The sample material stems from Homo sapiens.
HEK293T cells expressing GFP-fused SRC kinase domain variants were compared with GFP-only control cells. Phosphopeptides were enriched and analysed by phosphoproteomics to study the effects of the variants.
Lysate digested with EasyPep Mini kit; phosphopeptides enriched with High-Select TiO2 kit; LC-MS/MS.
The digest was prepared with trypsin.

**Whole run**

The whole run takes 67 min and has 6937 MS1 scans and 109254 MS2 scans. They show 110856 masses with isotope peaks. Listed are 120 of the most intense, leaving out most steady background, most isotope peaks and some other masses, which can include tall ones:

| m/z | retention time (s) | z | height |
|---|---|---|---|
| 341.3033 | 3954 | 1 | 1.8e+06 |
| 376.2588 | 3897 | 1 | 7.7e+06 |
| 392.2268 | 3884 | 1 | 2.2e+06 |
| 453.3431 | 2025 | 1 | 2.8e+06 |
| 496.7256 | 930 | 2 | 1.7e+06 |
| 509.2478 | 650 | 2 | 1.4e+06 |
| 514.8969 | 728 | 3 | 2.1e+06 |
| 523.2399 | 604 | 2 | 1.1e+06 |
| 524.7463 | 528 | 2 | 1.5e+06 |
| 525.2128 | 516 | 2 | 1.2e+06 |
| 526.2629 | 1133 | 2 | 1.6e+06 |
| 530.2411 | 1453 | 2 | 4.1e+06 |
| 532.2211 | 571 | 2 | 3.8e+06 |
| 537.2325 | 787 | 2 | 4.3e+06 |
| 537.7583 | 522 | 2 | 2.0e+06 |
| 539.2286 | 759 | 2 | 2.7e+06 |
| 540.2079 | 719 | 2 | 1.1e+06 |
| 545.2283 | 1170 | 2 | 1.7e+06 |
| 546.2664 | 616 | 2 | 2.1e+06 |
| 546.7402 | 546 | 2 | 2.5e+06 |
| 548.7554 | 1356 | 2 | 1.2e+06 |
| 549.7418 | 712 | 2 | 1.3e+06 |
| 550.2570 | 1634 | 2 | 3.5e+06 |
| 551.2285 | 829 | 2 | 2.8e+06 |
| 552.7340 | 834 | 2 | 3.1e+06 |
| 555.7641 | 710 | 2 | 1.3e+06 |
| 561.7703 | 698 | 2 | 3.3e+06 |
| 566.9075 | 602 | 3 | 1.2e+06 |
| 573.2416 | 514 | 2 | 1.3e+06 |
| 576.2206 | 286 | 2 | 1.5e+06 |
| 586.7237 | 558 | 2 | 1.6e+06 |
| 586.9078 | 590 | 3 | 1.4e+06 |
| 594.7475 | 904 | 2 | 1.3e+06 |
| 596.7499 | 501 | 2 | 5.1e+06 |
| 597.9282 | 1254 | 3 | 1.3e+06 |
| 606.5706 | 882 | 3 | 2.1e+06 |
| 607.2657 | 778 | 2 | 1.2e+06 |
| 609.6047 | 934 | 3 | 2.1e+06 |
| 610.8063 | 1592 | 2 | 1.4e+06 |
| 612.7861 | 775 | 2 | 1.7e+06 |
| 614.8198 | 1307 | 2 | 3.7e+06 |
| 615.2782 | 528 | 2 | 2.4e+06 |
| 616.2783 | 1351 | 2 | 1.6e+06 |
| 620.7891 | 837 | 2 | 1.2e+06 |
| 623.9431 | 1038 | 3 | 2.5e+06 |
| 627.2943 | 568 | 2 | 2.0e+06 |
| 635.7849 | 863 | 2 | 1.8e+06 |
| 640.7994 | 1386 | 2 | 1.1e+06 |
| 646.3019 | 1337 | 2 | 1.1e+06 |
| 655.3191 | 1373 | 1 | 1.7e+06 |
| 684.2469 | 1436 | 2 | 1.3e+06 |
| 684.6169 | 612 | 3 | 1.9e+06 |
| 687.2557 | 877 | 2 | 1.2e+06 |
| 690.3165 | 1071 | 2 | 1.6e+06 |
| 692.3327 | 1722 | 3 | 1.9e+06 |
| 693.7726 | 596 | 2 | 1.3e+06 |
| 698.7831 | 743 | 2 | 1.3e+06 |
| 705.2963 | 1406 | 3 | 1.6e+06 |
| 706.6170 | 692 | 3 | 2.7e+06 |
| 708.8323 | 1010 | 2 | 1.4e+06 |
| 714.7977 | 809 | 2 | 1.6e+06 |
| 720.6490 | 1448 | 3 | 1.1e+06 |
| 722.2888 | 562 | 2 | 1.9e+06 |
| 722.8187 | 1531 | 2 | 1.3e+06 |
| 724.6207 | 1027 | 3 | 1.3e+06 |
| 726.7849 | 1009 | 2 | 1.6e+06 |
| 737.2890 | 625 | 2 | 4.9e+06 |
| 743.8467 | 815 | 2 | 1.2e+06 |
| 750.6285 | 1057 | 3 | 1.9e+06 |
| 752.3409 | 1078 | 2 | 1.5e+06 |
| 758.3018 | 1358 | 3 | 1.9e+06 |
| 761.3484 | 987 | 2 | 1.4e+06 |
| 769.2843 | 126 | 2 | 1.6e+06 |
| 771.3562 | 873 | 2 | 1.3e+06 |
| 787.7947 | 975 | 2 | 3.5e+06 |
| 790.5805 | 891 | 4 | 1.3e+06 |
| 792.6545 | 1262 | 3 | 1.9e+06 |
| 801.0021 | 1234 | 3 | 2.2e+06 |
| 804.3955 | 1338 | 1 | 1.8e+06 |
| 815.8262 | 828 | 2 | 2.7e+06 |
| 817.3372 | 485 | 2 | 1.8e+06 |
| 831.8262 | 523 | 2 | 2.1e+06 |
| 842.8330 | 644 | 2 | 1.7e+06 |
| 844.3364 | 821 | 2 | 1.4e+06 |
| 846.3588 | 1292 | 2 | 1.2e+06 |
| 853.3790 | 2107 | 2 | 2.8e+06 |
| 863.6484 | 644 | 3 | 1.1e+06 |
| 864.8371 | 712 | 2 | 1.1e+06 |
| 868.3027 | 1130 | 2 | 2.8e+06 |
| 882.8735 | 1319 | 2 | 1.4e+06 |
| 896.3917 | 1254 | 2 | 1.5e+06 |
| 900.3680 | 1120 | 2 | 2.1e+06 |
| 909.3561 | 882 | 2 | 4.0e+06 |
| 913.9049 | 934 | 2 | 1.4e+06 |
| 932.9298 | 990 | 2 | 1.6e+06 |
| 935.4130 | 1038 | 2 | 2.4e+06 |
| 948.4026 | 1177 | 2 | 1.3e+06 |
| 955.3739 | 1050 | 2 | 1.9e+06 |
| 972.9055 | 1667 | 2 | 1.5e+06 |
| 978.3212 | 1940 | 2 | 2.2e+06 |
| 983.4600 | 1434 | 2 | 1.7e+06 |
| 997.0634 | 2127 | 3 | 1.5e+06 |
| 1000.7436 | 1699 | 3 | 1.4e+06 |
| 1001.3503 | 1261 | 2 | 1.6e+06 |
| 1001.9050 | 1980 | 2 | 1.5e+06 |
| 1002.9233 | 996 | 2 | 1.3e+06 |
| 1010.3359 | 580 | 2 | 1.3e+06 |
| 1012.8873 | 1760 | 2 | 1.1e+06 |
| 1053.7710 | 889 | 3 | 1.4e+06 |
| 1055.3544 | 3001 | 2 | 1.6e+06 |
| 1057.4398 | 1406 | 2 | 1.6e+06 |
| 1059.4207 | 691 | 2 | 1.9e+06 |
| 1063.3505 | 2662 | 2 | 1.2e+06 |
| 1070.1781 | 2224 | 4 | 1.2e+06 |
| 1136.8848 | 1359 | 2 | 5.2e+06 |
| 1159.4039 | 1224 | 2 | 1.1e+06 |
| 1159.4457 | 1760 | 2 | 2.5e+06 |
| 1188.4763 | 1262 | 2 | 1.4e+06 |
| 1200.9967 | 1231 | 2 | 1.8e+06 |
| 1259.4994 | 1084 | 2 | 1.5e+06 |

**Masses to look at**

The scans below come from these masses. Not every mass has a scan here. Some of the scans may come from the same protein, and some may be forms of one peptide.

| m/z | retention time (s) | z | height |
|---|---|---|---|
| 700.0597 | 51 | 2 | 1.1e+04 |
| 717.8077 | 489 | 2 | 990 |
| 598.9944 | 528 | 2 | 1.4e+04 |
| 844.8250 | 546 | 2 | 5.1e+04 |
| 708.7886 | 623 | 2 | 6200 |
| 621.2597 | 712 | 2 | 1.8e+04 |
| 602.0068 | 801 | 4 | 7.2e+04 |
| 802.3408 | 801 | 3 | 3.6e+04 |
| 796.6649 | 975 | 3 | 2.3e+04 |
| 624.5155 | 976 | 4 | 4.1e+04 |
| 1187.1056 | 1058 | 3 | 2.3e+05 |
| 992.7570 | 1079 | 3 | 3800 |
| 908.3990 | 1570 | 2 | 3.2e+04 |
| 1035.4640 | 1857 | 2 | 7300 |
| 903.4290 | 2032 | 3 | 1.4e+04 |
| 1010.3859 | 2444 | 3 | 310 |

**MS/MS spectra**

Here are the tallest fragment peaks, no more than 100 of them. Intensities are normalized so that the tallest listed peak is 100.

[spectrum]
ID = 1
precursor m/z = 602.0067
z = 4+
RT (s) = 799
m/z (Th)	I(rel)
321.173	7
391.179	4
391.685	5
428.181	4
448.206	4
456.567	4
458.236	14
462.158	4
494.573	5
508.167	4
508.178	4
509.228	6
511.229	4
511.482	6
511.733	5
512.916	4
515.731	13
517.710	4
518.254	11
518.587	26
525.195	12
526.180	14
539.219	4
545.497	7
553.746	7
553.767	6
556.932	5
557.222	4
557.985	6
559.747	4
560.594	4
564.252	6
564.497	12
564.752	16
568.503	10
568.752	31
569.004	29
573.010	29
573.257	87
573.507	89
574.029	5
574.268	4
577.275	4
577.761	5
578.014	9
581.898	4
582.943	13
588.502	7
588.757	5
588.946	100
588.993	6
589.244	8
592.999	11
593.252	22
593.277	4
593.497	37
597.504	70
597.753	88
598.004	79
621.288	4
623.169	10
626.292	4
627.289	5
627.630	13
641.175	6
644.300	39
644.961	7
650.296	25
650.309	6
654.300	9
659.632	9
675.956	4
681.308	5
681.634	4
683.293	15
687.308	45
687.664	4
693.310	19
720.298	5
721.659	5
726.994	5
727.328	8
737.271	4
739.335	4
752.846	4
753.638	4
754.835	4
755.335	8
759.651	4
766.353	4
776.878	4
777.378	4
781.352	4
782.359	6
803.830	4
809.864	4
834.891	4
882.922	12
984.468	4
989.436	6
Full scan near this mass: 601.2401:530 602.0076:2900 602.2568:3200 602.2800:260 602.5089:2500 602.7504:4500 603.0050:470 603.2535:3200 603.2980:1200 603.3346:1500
Peptide candidates: {"QT(ph)ESDPDADRTTLNHADHSSK": "60%", "QTES(ph)DPDADRTTLNHADHSSK": "35%"}
Explained peaks (best match):
* 321.17 = y3+
* 391.18 = y7++
* 428.18 = b4-H3PO4+
* 448.21 = y8++
* 458.24 = y4+
* 494.57 = y13+++
* 518.25 = y14+++
* 573.26 = y5+
* 588.95 = y16+++
* 597.50 = precursor-H2O++++
* 597.75 = precursor-NH3++++
* 598.00 = precursor-NH3++++ iso1
* 623.17 = b5-H2O+
* 626.29 = y6-H2O+
* 627.29 = y17+++
* 641.18 = b5+
* 644.30 = y6+
* 753.64 = b20+++
* 759.65 = y20+++
* 776.88 = y14++
* 777.38 = y14++ iso1
* 781.35 = y7+
* 803.83 = b14-H2O++
* 882.92 = y16++

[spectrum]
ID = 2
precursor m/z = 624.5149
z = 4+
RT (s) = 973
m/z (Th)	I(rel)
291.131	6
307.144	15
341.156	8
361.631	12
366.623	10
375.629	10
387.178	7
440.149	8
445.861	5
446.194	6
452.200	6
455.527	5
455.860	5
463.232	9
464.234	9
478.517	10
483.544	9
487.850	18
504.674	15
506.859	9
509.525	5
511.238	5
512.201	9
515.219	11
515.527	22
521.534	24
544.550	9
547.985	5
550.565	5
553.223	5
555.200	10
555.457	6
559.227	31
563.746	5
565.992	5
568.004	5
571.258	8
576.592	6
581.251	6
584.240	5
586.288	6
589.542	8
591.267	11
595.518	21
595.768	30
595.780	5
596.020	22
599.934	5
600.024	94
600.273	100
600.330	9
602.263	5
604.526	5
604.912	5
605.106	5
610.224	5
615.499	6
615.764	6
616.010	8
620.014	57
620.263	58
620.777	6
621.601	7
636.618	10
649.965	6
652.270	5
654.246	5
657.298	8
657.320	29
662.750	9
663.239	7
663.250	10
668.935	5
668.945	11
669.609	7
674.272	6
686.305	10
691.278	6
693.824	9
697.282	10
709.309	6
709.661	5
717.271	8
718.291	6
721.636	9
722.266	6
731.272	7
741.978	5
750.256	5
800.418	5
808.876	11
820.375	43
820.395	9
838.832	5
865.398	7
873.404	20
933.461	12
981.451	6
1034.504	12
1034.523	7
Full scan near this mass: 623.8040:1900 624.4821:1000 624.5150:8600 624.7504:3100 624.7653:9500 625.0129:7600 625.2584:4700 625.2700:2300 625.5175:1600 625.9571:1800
Peptide candidates: {"RDS(ph)SSHEETGASHTLYGHGVC(cam)K": "50%", "RDSS(ph)SHEETGASHTLYGHGVC(cam)K": "25%", "RDSSS(ph)HEETGASHTLYGHGVC(cam)K": "20%"}
Explained peaks (best match):
* 307.14 = y2+
* 341.16 = b3-H3PO4+
* 366.62 = b6-H2O++
* 375.63 = b6++
* 440.15 = b7++
* 463.23 = y4+
* 487.85 = b13+++
* 504.67 = b8++
* 515.22 = b5-H3PO4+
* 521.53 = b14+++
* 555.20 = b9++
* 559.23 = b15+++
* 586.29 = y10++
* 600.02 = precursor-H3PO4++++
* 600.27 = precursor-H3PO4++++ iso1
* 610.22 = b11-H2O++
* 620.01 = precursor-H2O++++
* 620.26 = precursor-NH3++++
* 652.27 = b6-H3PO4+
* 657.30 = y18+++
* 657.32 = y6+
* 662.75 = b12++
* 663.25 = b12++ iso1
* 686.31 = y19+++
* 693.82 = y13++
* 697.28 = b19+++
* 722.27 = b13-H2O++
* 731.27 = b13++
* 741.98 = y20+++
* 750.26 = b6+
* 808.88 = y15++
* 820.38 = y7+
* 873.40 = y16++
* 933.46 = y8+
* 1034.50 = y9+

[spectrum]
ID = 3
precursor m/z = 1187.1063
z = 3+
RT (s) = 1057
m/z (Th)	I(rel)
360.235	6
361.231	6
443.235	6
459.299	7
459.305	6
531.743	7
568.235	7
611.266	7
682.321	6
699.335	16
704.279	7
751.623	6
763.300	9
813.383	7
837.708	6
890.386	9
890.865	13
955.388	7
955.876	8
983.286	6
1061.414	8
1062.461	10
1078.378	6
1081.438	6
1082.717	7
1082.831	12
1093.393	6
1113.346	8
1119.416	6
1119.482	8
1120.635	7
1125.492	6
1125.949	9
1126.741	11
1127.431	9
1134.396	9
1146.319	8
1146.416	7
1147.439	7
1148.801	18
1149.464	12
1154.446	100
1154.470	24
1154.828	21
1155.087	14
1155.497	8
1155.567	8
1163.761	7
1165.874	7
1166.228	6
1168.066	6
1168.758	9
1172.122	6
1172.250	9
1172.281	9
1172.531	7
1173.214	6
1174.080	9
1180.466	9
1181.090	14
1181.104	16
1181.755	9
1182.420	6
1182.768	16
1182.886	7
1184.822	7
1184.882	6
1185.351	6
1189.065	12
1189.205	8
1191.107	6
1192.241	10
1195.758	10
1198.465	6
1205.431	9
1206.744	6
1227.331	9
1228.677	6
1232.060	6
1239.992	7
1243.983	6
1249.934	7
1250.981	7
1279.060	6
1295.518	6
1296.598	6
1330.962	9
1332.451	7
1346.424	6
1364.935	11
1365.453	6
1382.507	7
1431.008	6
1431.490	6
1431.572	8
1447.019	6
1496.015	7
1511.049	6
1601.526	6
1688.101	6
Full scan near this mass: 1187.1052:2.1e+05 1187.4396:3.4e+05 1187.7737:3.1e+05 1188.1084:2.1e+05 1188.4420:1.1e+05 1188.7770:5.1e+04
Peptide candidates: {"ALEQQEAES(ph)DSS(ph)DTEEKDDDDDDEEDVGKR": "50%", "ALEQQEAES(ph)DS(ph)SDTEEKDDDDDDEEDVGKR": "20%", "ALEQQEAES(ph)DSSDT(ph)EEKDDDDDDEEDVGKR": "10%", "ALEQQEAESDS(ph)S(ph)DTEEKDDDDDDEEDVGKR": "5%"}
Explained peaks (best match):
* 360.24 = y3+
* 459.31 = y4+
* 531.74 = y9++
* 699.34 = b6+
* 704.28 = y12++
* 1062.46 = y9+
* 1082.72 = y27+++
* 1134.40 = b19++
* 1146.42 = y19++
* 1154.45 = precursor-H3PO4+++
* 1181.10 = precursor-H2O+++
* 1182.89 = b20-H2O++
* 1198.47 = y21-H3PO4++
* 1330.96 = y22++
* 1431.01 = y24++
* 1688.10 = y28++

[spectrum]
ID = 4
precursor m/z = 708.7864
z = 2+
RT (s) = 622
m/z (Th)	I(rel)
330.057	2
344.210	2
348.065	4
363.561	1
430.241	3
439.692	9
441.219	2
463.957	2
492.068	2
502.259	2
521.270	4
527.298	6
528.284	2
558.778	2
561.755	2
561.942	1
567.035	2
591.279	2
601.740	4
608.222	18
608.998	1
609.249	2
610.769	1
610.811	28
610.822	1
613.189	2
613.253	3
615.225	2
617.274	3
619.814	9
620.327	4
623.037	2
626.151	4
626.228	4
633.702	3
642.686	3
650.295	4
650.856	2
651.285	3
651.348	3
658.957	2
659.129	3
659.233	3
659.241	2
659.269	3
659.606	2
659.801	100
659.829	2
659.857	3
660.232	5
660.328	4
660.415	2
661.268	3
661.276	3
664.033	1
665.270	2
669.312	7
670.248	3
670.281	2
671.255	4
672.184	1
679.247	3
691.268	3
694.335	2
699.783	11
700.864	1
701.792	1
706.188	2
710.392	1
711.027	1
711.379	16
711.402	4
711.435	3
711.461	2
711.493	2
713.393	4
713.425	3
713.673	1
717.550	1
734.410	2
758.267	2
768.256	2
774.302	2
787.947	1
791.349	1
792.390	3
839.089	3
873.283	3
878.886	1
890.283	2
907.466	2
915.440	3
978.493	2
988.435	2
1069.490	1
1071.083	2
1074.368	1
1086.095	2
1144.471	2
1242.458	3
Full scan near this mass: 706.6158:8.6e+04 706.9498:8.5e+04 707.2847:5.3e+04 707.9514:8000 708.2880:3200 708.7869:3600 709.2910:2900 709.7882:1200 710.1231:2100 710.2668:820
Peptide candidates: {"S(ph)RSQS(ph)PSPSPAR": "50%", "SRS(ph)QS(ph)PSPSPAR": "45%"}
Explained peaks (best match):
* 430.24 = y4+
* 439.69 = y8++
* 441.22 = b4-H3PO4+
* 527.30 = y5+
* 608.22 = b5-H3PO4+
* 659.80 = precursor-H3PO4++
* 699.78 = precursor-H2O++
* 711.38 = y7+
* 890.28 = b7+
* 988.44 = y9-H2O+
* 1074.37 = b9+
* 1144.47 = b11-H3PO4+
* 1242.46 = b11+

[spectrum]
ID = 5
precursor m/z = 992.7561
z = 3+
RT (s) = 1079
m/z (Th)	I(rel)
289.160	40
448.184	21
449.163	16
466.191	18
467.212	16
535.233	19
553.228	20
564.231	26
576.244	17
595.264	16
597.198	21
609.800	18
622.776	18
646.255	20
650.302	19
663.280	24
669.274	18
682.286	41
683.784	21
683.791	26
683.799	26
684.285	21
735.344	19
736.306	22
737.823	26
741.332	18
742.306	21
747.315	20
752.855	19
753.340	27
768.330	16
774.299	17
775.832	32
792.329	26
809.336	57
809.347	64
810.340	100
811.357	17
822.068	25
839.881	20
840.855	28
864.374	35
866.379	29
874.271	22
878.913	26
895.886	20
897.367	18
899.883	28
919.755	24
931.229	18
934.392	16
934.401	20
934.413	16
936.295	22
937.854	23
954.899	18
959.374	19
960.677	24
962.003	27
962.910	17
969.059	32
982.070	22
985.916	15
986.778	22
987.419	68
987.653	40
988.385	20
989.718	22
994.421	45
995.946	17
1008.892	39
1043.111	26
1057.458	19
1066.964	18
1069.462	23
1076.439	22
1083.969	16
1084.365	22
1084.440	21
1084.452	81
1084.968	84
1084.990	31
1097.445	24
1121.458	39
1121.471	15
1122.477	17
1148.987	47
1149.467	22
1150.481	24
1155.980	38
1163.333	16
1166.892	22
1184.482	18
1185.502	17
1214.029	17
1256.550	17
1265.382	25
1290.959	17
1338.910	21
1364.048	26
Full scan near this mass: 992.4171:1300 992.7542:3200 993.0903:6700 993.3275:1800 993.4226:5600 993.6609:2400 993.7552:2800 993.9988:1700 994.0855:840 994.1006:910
Peptide candidates: {"QSSYSQQPYN(deam)NQGQQQNMESSGSQGGR": "65%", "QSSYSQQPYNN(deam)QGQQQNMESSGSQGGR": "20%"}
Explained peaks (best match):
* 289.16 = y3+
* 448.18 = b4-H2O+
* 449.16 = b4-NH3+
* 466.19 = b4+
* 553.23 = b5+
* 663.28 = b6-H2O+
* 735.34 = y8+
* 747.32 = y14++
* 775.83 = y15++
* 792.33 = b7-NH3+
* 809.35 = b7+
* 864.37 = y9+
* 1069.46 = b9+
* 1084.45 = y20++
* 1184.48 = b10+

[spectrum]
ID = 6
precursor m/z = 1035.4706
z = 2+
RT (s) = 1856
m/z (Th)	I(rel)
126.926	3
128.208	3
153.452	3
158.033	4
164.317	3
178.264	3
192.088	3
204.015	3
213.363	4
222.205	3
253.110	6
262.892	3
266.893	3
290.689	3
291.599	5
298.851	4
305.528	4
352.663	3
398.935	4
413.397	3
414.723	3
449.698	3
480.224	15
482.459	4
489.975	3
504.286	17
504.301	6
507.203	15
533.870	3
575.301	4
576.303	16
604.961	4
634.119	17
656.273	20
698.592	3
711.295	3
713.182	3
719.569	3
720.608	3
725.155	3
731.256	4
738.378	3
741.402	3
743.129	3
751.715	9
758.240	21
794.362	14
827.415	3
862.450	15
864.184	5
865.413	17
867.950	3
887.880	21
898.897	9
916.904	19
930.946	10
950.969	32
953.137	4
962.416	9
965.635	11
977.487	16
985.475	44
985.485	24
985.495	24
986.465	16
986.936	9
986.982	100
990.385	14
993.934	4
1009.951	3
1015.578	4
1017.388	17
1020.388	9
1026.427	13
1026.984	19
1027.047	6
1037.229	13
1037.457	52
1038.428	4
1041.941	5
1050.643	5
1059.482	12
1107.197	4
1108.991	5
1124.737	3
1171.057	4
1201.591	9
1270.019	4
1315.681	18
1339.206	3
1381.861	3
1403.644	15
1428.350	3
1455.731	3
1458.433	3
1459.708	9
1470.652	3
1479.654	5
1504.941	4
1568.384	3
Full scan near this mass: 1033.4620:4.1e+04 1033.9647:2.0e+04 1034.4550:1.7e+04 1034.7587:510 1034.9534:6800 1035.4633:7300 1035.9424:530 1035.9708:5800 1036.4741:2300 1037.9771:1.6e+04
Peptide candidates: {"KAS(ph)IGYTYEDSTVAEVEK": "25%", "KASIGYT(ph)YEDSTVAEVEK": "15%", "KASIGY(ph)TYEDSTVAEVEK": "10%", "KASIGYTY(ph)EDSTVAEVEK": "5%"}
Explained peaks (best match):
* 480.22 = b4+
* 575.30 = y5+
* 862.45 = y8+
* 962.42 = b17++
* 977.49 = y9+
* 986.47 = precursor-H3PO4++

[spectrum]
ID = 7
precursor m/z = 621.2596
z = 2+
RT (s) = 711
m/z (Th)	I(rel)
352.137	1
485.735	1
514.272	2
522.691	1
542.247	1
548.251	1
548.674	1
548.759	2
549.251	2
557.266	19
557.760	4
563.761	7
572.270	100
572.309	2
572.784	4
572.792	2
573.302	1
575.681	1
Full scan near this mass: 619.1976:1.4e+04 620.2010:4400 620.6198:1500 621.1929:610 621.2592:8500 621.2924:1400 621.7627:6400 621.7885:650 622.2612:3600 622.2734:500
Peptide candidates: {"S(ph)SRDMAGGAGPR": "30%", "SS(ph)RDMAGGAGPR": "30%"}
Explained peaks (best match):
* 485.74 = y10-NH3++
* 514.27 = y6+
* 572.27 = precursor-H3PO4++

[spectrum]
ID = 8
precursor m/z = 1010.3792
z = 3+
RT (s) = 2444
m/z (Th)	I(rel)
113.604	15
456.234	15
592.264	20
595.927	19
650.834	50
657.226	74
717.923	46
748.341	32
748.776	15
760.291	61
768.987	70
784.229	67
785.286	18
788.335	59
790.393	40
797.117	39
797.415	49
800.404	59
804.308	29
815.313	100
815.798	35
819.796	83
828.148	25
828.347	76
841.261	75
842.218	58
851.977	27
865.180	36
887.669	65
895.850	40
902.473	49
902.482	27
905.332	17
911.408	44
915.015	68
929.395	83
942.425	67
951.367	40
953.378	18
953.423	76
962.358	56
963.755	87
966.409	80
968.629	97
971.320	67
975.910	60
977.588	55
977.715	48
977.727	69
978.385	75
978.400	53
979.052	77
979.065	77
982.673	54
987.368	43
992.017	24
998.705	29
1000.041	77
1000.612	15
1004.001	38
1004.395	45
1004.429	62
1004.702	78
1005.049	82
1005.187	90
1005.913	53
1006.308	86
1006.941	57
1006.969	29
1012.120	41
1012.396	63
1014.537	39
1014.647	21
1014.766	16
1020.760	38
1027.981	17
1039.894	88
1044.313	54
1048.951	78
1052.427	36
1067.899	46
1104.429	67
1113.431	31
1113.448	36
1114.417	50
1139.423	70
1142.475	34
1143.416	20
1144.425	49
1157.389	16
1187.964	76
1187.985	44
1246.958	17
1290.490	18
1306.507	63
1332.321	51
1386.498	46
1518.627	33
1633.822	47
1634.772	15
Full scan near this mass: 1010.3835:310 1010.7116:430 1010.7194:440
Peptide candidates: {"RPS(ph)PPEPWDEEDGASC(cam)STFFGS(ph)EER": "85%"}
Explained peaks:
* 657.23 = y5+
* 748.78 = y13-H2O++
* 804.31 = y6+
* 815.31 = y14++
* 951.37 = y7+
* 977.73 = precursor-H3PO4+++
* 1004.40 = precursor-H2O+++
* 1004.70 = precursor-NH3+++
* 1039.89 = b18++
* 1052.43 = y8+
* 1104.43 = b19-H2O++
* 1113.43 = b19++
* 1139.42 = y9+
* 1142.48 = b9+
* 1143.42 = y19++
* 1386.50 = y11+

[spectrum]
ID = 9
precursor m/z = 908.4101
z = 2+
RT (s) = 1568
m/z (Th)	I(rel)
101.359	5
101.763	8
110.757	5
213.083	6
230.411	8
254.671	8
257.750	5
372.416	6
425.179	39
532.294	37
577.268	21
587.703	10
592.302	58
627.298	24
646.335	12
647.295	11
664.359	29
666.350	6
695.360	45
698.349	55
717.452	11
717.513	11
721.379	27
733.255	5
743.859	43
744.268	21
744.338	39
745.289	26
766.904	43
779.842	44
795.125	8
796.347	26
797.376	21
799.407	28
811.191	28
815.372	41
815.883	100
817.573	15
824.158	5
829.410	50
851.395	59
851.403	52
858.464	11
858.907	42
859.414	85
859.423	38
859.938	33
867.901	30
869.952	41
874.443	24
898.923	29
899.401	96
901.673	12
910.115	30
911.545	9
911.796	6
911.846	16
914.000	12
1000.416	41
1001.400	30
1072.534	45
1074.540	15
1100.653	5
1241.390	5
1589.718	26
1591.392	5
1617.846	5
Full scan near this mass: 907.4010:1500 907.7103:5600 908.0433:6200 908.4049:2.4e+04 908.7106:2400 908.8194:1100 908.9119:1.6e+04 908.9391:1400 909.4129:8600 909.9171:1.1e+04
Peptide candidates: {"DAPVHGS(ph)PTGPGAWTASK": "90%"}
Explained peaks:
* 577.27 = b6+
* 592.30 = y5+
* 744.27 = b7+
* 799.41 = y8-H2O+
* 815.37 = y16++
* 859.41 = precursor-H3PO4++
* 874.44 = y9+
* 899.40 = precursor-H2O++
* 1072.53 = y11+

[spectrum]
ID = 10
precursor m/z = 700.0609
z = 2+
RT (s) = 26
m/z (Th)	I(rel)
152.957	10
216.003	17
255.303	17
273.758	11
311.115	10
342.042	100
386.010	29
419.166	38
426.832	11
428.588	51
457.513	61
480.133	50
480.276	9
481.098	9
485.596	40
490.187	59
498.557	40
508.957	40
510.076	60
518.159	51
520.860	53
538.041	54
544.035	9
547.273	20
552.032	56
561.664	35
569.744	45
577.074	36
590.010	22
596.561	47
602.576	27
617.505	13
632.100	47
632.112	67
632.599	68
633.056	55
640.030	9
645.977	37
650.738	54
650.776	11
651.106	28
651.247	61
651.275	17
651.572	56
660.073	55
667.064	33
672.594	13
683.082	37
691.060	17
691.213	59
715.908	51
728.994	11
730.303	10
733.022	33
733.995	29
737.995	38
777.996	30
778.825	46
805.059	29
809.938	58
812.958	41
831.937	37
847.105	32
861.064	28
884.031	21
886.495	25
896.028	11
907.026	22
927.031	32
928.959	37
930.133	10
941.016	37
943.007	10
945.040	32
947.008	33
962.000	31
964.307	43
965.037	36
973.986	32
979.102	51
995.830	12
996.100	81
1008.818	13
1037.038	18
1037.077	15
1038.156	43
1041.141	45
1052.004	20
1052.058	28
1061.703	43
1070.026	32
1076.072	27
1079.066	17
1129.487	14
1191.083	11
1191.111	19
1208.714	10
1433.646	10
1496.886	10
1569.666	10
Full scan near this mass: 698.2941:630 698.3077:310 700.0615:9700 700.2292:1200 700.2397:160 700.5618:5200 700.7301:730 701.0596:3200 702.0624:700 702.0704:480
Peptide candidates: no peptide assigned

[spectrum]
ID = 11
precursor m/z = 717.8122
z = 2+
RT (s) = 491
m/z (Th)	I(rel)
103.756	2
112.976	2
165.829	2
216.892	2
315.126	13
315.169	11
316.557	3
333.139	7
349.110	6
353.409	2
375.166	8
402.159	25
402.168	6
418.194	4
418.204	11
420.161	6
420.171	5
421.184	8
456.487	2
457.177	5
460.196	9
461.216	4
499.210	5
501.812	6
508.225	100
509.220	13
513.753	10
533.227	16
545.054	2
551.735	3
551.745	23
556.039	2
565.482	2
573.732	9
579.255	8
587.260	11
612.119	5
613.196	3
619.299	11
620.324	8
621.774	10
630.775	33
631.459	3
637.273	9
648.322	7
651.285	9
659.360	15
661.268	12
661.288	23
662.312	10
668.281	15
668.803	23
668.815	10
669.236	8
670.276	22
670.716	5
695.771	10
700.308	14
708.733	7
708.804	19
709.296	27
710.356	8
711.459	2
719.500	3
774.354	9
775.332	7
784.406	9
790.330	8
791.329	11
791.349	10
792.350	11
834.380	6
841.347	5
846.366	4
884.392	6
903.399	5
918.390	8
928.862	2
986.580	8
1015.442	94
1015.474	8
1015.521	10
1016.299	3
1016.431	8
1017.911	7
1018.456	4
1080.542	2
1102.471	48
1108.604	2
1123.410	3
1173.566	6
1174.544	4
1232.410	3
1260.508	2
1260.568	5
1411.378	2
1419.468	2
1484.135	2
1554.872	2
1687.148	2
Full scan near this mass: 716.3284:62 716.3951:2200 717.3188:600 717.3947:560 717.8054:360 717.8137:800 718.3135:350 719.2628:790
Peptide candidates: {"SSSASPQEQDQDR": "99%"}
Explained peaks:
* 315.13 = b4-H2O+
* 333.14 = b4+
* 402.16 = b5-H2O+
* 418.20 = y3+
* 420.17 = b5+
* 499.21 = b6-H2O+
* 508.23 = y8++
* 533.23 = y4+
* 551.75 = y9++
* 587.26 = y10++
* 621.77 = y11-H2O++
* 630.78 = y11++
* 661.29 = y5+
* 708.80 = precursor-H2O++
* 709.30 = precursor-NH3++
* 790.33 = y6+
* 918.39 = y7+
* 1015.44 = y8+
* 1102.47 = y9+
* 1260.51 = b12+

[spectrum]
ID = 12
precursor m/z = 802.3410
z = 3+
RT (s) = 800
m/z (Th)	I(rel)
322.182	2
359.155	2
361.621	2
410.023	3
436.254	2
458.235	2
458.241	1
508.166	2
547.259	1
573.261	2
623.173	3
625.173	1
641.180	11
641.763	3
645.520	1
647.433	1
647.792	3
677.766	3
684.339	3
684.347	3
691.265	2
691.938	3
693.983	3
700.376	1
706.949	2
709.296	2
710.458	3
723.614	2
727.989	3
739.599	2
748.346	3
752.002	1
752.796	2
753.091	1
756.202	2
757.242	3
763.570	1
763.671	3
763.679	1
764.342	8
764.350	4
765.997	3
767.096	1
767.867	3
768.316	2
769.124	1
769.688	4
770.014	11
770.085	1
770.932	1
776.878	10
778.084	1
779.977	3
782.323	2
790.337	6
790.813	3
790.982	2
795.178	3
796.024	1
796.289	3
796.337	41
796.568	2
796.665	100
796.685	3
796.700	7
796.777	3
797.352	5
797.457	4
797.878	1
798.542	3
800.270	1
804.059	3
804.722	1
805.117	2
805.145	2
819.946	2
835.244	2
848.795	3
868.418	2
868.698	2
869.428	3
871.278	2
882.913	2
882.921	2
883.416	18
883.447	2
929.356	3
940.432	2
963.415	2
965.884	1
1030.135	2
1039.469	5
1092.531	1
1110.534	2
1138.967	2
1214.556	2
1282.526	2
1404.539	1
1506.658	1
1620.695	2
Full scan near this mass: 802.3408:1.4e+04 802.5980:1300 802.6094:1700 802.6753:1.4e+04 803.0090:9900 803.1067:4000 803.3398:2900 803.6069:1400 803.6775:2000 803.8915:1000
Peptide candidates: {"QTES(ph)DPDADRTTLNHADHSSK": "90%"}
Explained peaks:
* 359.16 = b3+
* 458.24 = y4+
* 573.26 = y5+
* 623.17 = b5-H2O+
* 641.18 = b5+
* 764.34 = y7-NH3+
* 767.87 = y14-H2O++
* 769.69 = precursor-H3PO4+++
* 776.88 = y14++
* 796.34 = precursor-H2O+++
* 796.67 = precursor-NH3+++
* 835.24 = b7-H2O+
* 882.91 = y16++
* 940.43 = y17++
* 965.88 = b17-NH3++
* 1039.47 = y19-H3PO4++
* 1138.97 = y20++

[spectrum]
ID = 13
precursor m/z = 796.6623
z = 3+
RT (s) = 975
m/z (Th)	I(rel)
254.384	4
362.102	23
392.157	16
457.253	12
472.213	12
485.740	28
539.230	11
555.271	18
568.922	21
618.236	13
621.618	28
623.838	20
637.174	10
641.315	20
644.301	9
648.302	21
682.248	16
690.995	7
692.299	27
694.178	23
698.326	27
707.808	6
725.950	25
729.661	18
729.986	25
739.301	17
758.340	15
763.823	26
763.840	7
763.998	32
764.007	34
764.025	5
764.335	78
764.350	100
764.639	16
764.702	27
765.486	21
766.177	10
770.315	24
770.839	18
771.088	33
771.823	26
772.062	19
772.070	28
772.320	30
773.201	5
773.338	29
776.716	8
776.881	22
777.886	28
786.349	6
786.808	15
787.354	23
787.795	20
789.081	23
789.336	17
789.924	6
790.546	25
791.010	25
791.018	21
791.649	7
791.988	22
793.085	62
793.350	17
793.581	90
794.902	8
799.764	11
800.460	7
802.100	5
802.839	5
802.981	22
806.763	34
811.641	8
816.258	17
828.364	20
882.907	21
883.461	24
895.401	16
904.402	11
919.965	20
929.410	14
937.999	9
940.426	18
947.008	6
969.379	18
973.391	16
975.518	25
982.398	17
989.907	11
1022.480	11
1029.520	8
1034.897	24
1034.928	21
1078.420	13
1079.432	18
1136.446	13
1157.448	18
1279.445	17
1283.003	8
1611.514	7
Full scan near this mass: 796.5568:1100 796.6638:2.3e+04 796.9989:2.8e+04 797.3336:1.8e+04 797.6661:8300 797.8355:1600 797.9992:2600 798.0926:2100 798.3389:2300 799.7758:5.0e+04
Peptide candidates: {"(pyro)-QTES(ph)DPDADRTTLNHADHSSK": "50%", "(pyro)-QT(ph)ESDPDADRTTLNHADHSSK": "40%"}
Explained peaks (best match):
* 555.27 = y10++
* 644.30 = y6+
* 682.25 = b12-NH3++
* 764.01 = precursor-H3PO4+++
* 764.34 = y7-NH3+
* 776.88 = y14++
* 882.91 = y16++
* 895.40 = y8+
* 940.43 = y17++
* 1079.43 = y19-H2O++
* 1279.45 = b11+

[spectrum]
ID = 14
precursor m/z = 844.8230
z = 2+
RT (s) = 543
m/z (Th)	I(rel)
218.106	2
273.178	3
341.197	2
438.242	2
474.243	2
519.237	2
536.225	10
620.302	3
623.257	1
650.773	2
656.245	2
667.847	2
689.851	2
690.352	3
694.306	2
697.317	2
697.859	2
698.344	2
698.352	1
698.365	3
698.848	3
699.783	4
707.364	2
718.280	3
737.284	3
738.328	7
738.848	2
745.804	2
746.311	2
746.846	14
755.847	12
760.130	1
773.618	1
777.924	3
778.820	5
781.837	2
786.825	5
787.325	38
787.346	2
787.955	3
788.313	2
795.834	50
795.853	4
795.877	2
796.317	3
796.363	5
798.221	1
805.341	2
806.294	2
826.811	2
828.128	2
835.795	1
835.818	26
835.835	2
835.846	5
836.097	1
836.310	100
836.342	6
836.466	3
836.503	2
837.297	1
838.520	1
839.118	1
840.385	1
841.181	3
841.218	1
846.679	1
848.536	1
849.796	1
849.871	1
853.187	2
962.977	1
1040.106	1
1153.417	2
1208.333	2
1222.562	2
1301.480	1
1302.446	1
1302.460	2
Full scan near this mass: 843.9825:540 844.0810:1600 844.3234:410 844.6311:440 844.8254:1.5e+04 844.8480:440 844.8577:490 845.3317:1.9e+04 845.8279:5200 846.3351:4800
Peptide candidates: not identified

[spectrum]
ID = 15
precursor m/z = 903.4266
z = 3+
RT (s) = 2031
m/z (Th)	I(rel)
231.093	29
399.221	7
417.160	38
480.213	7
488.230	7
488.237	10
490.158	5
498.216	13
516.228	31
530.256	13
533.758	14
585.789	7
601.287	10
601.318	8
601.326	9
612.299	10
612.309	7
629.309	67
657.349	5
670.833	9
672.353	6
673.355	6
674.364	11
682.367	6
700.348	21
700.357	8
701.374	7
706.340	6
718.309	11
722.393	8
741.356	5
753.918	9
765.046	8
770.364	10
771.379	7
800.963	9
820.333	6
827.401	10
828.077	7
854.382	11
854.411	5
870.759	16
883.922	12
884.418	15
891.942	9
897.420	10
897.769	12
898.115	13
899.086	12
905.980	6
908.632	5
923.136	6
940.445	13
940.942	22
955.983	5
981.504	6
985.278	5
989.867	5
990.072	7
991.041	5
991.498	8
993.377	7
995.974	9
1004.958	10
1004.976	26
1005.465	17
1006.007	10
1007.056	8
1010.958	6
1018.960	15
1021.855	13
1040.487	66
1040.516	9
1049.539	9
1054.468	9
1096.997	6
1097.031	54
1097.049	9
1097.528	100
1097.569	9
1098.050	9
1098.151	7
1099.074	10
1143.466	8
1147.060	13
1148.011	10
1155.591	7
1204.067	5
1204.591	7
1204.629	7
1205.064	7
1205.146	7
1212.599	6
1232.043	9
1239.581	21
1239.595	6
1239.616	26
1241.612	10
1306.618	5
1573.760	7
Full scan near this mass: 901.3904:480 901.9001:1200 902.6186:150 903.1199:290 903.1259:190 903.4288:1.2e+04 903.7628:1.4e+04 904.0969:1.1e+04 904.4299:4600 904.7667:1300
Peptide candidates: {"TEADVLAENQVLDSSAPKS(ph)PSQDVK": "60%", "TEADVLAENQVLDSS(ph)APKSPSQDVK": "15%", "TEADVLAENQVLDS(ph)SAPKSPSQDVK": "15%"}
Explained peaks (best match):
* 399.22 = internal ADVL
* 417.16 = b4+
* 488.23 = a5+
* 498.22 = b5-H2O+
* 516.23 = b5+
* 601.32 = a6+
* 629.31 = b6+
* 672.35 = a7+
* 673.36 = y6+
* 700.35 = b7+
* 870.76 = precursor-H3PO4+++
* 897.42 = precursor-H2O+++
* 940.45 = y17++
* 940.94 = y17++ iso1
* 955.98 = y18-H3PO4++
* 991.50 = y19-H3PO4++
* 995.97 = y18-H2O++
* 1004.96 = y18++
* 1005.47 = y18++ iso1
* 1040.49 = y19++
* 1054.47 = b10-NH3+
* 1097.03 = y20++
* 1097.53 = y20++ iso1
* 1097.57 = y21-H3PO4++
* 1204.07 = y22++
* 1212.60 = y12-H3PO4+
* 1232.04 = b23++
* 1239.60 = y23++

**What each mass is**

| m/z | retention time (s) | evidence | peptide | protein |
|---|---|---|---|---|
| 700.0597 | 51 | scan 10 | unassigned | - |
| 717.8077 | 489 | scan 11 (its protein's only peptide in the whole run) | SSSASPQEQDQDR | POLRMT (rests on one peptide) |
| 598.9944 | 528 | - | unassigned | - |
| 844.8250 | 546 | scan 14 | unassigned | - |
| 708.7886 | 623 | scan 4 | S(ph)RSQS(ph)PSPSPAR (site uncertain) | CLASRP |
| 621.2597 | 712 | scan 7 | S(ph)SRDMAGGAGPR (only a guess) | KLC2, if the peptide is right |
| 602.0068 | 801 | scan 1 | QT(ph)ESDPDADRTTLNHADHSSK (site uncertain) | EHBP1 |
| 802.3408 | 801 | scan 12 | QTES(ph)DPDADRTTLNHADHSSK | EHBP1 |
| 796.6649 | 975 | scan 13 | (pyro)-QTES(ph)DPDADRTTLNHADHSSK (site uncertain) | EHBP1 |
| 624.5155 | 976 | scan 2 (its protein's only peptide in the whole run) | RDS(ph)SSHEETGASHTLYGHGVC(cam)K (site uncertain) | FOXP2 (rests on one peptide) |
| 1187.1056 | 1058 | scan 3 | ALEQQEAES(ph)DSS(ph)DTEEKDDDDDDEEDVGKR (site uncertain) | MAK16 |
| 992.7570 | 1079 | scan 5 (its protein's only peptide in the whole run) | QSSYSQQPYN(deam)NQGQQQNMESSGSQGGR (site uncertain) | TAF15 (rests on one peptide) |
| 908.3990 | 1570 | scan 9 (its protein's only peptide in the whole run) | DAPVHGS(ph)PTGPGAWTASK | PDCD2L (rests on one peptide) |
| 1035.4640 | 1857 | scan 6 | KAS(ph)IGYTYEDSTVAEVEK (only a guess) | CLASRP, if the peptide is right |
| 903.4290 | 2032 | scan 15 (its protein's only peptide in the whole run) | TEADVLAENQVLDSSAPKS(ph)PSQDVK (site uncertain) | NUFIP1 (rests on one peptide) |
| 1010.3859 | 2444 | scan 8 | RPS(ph)PPEPWDEEDGASC(cam)STFFGS(ph)EER | PHRF1 |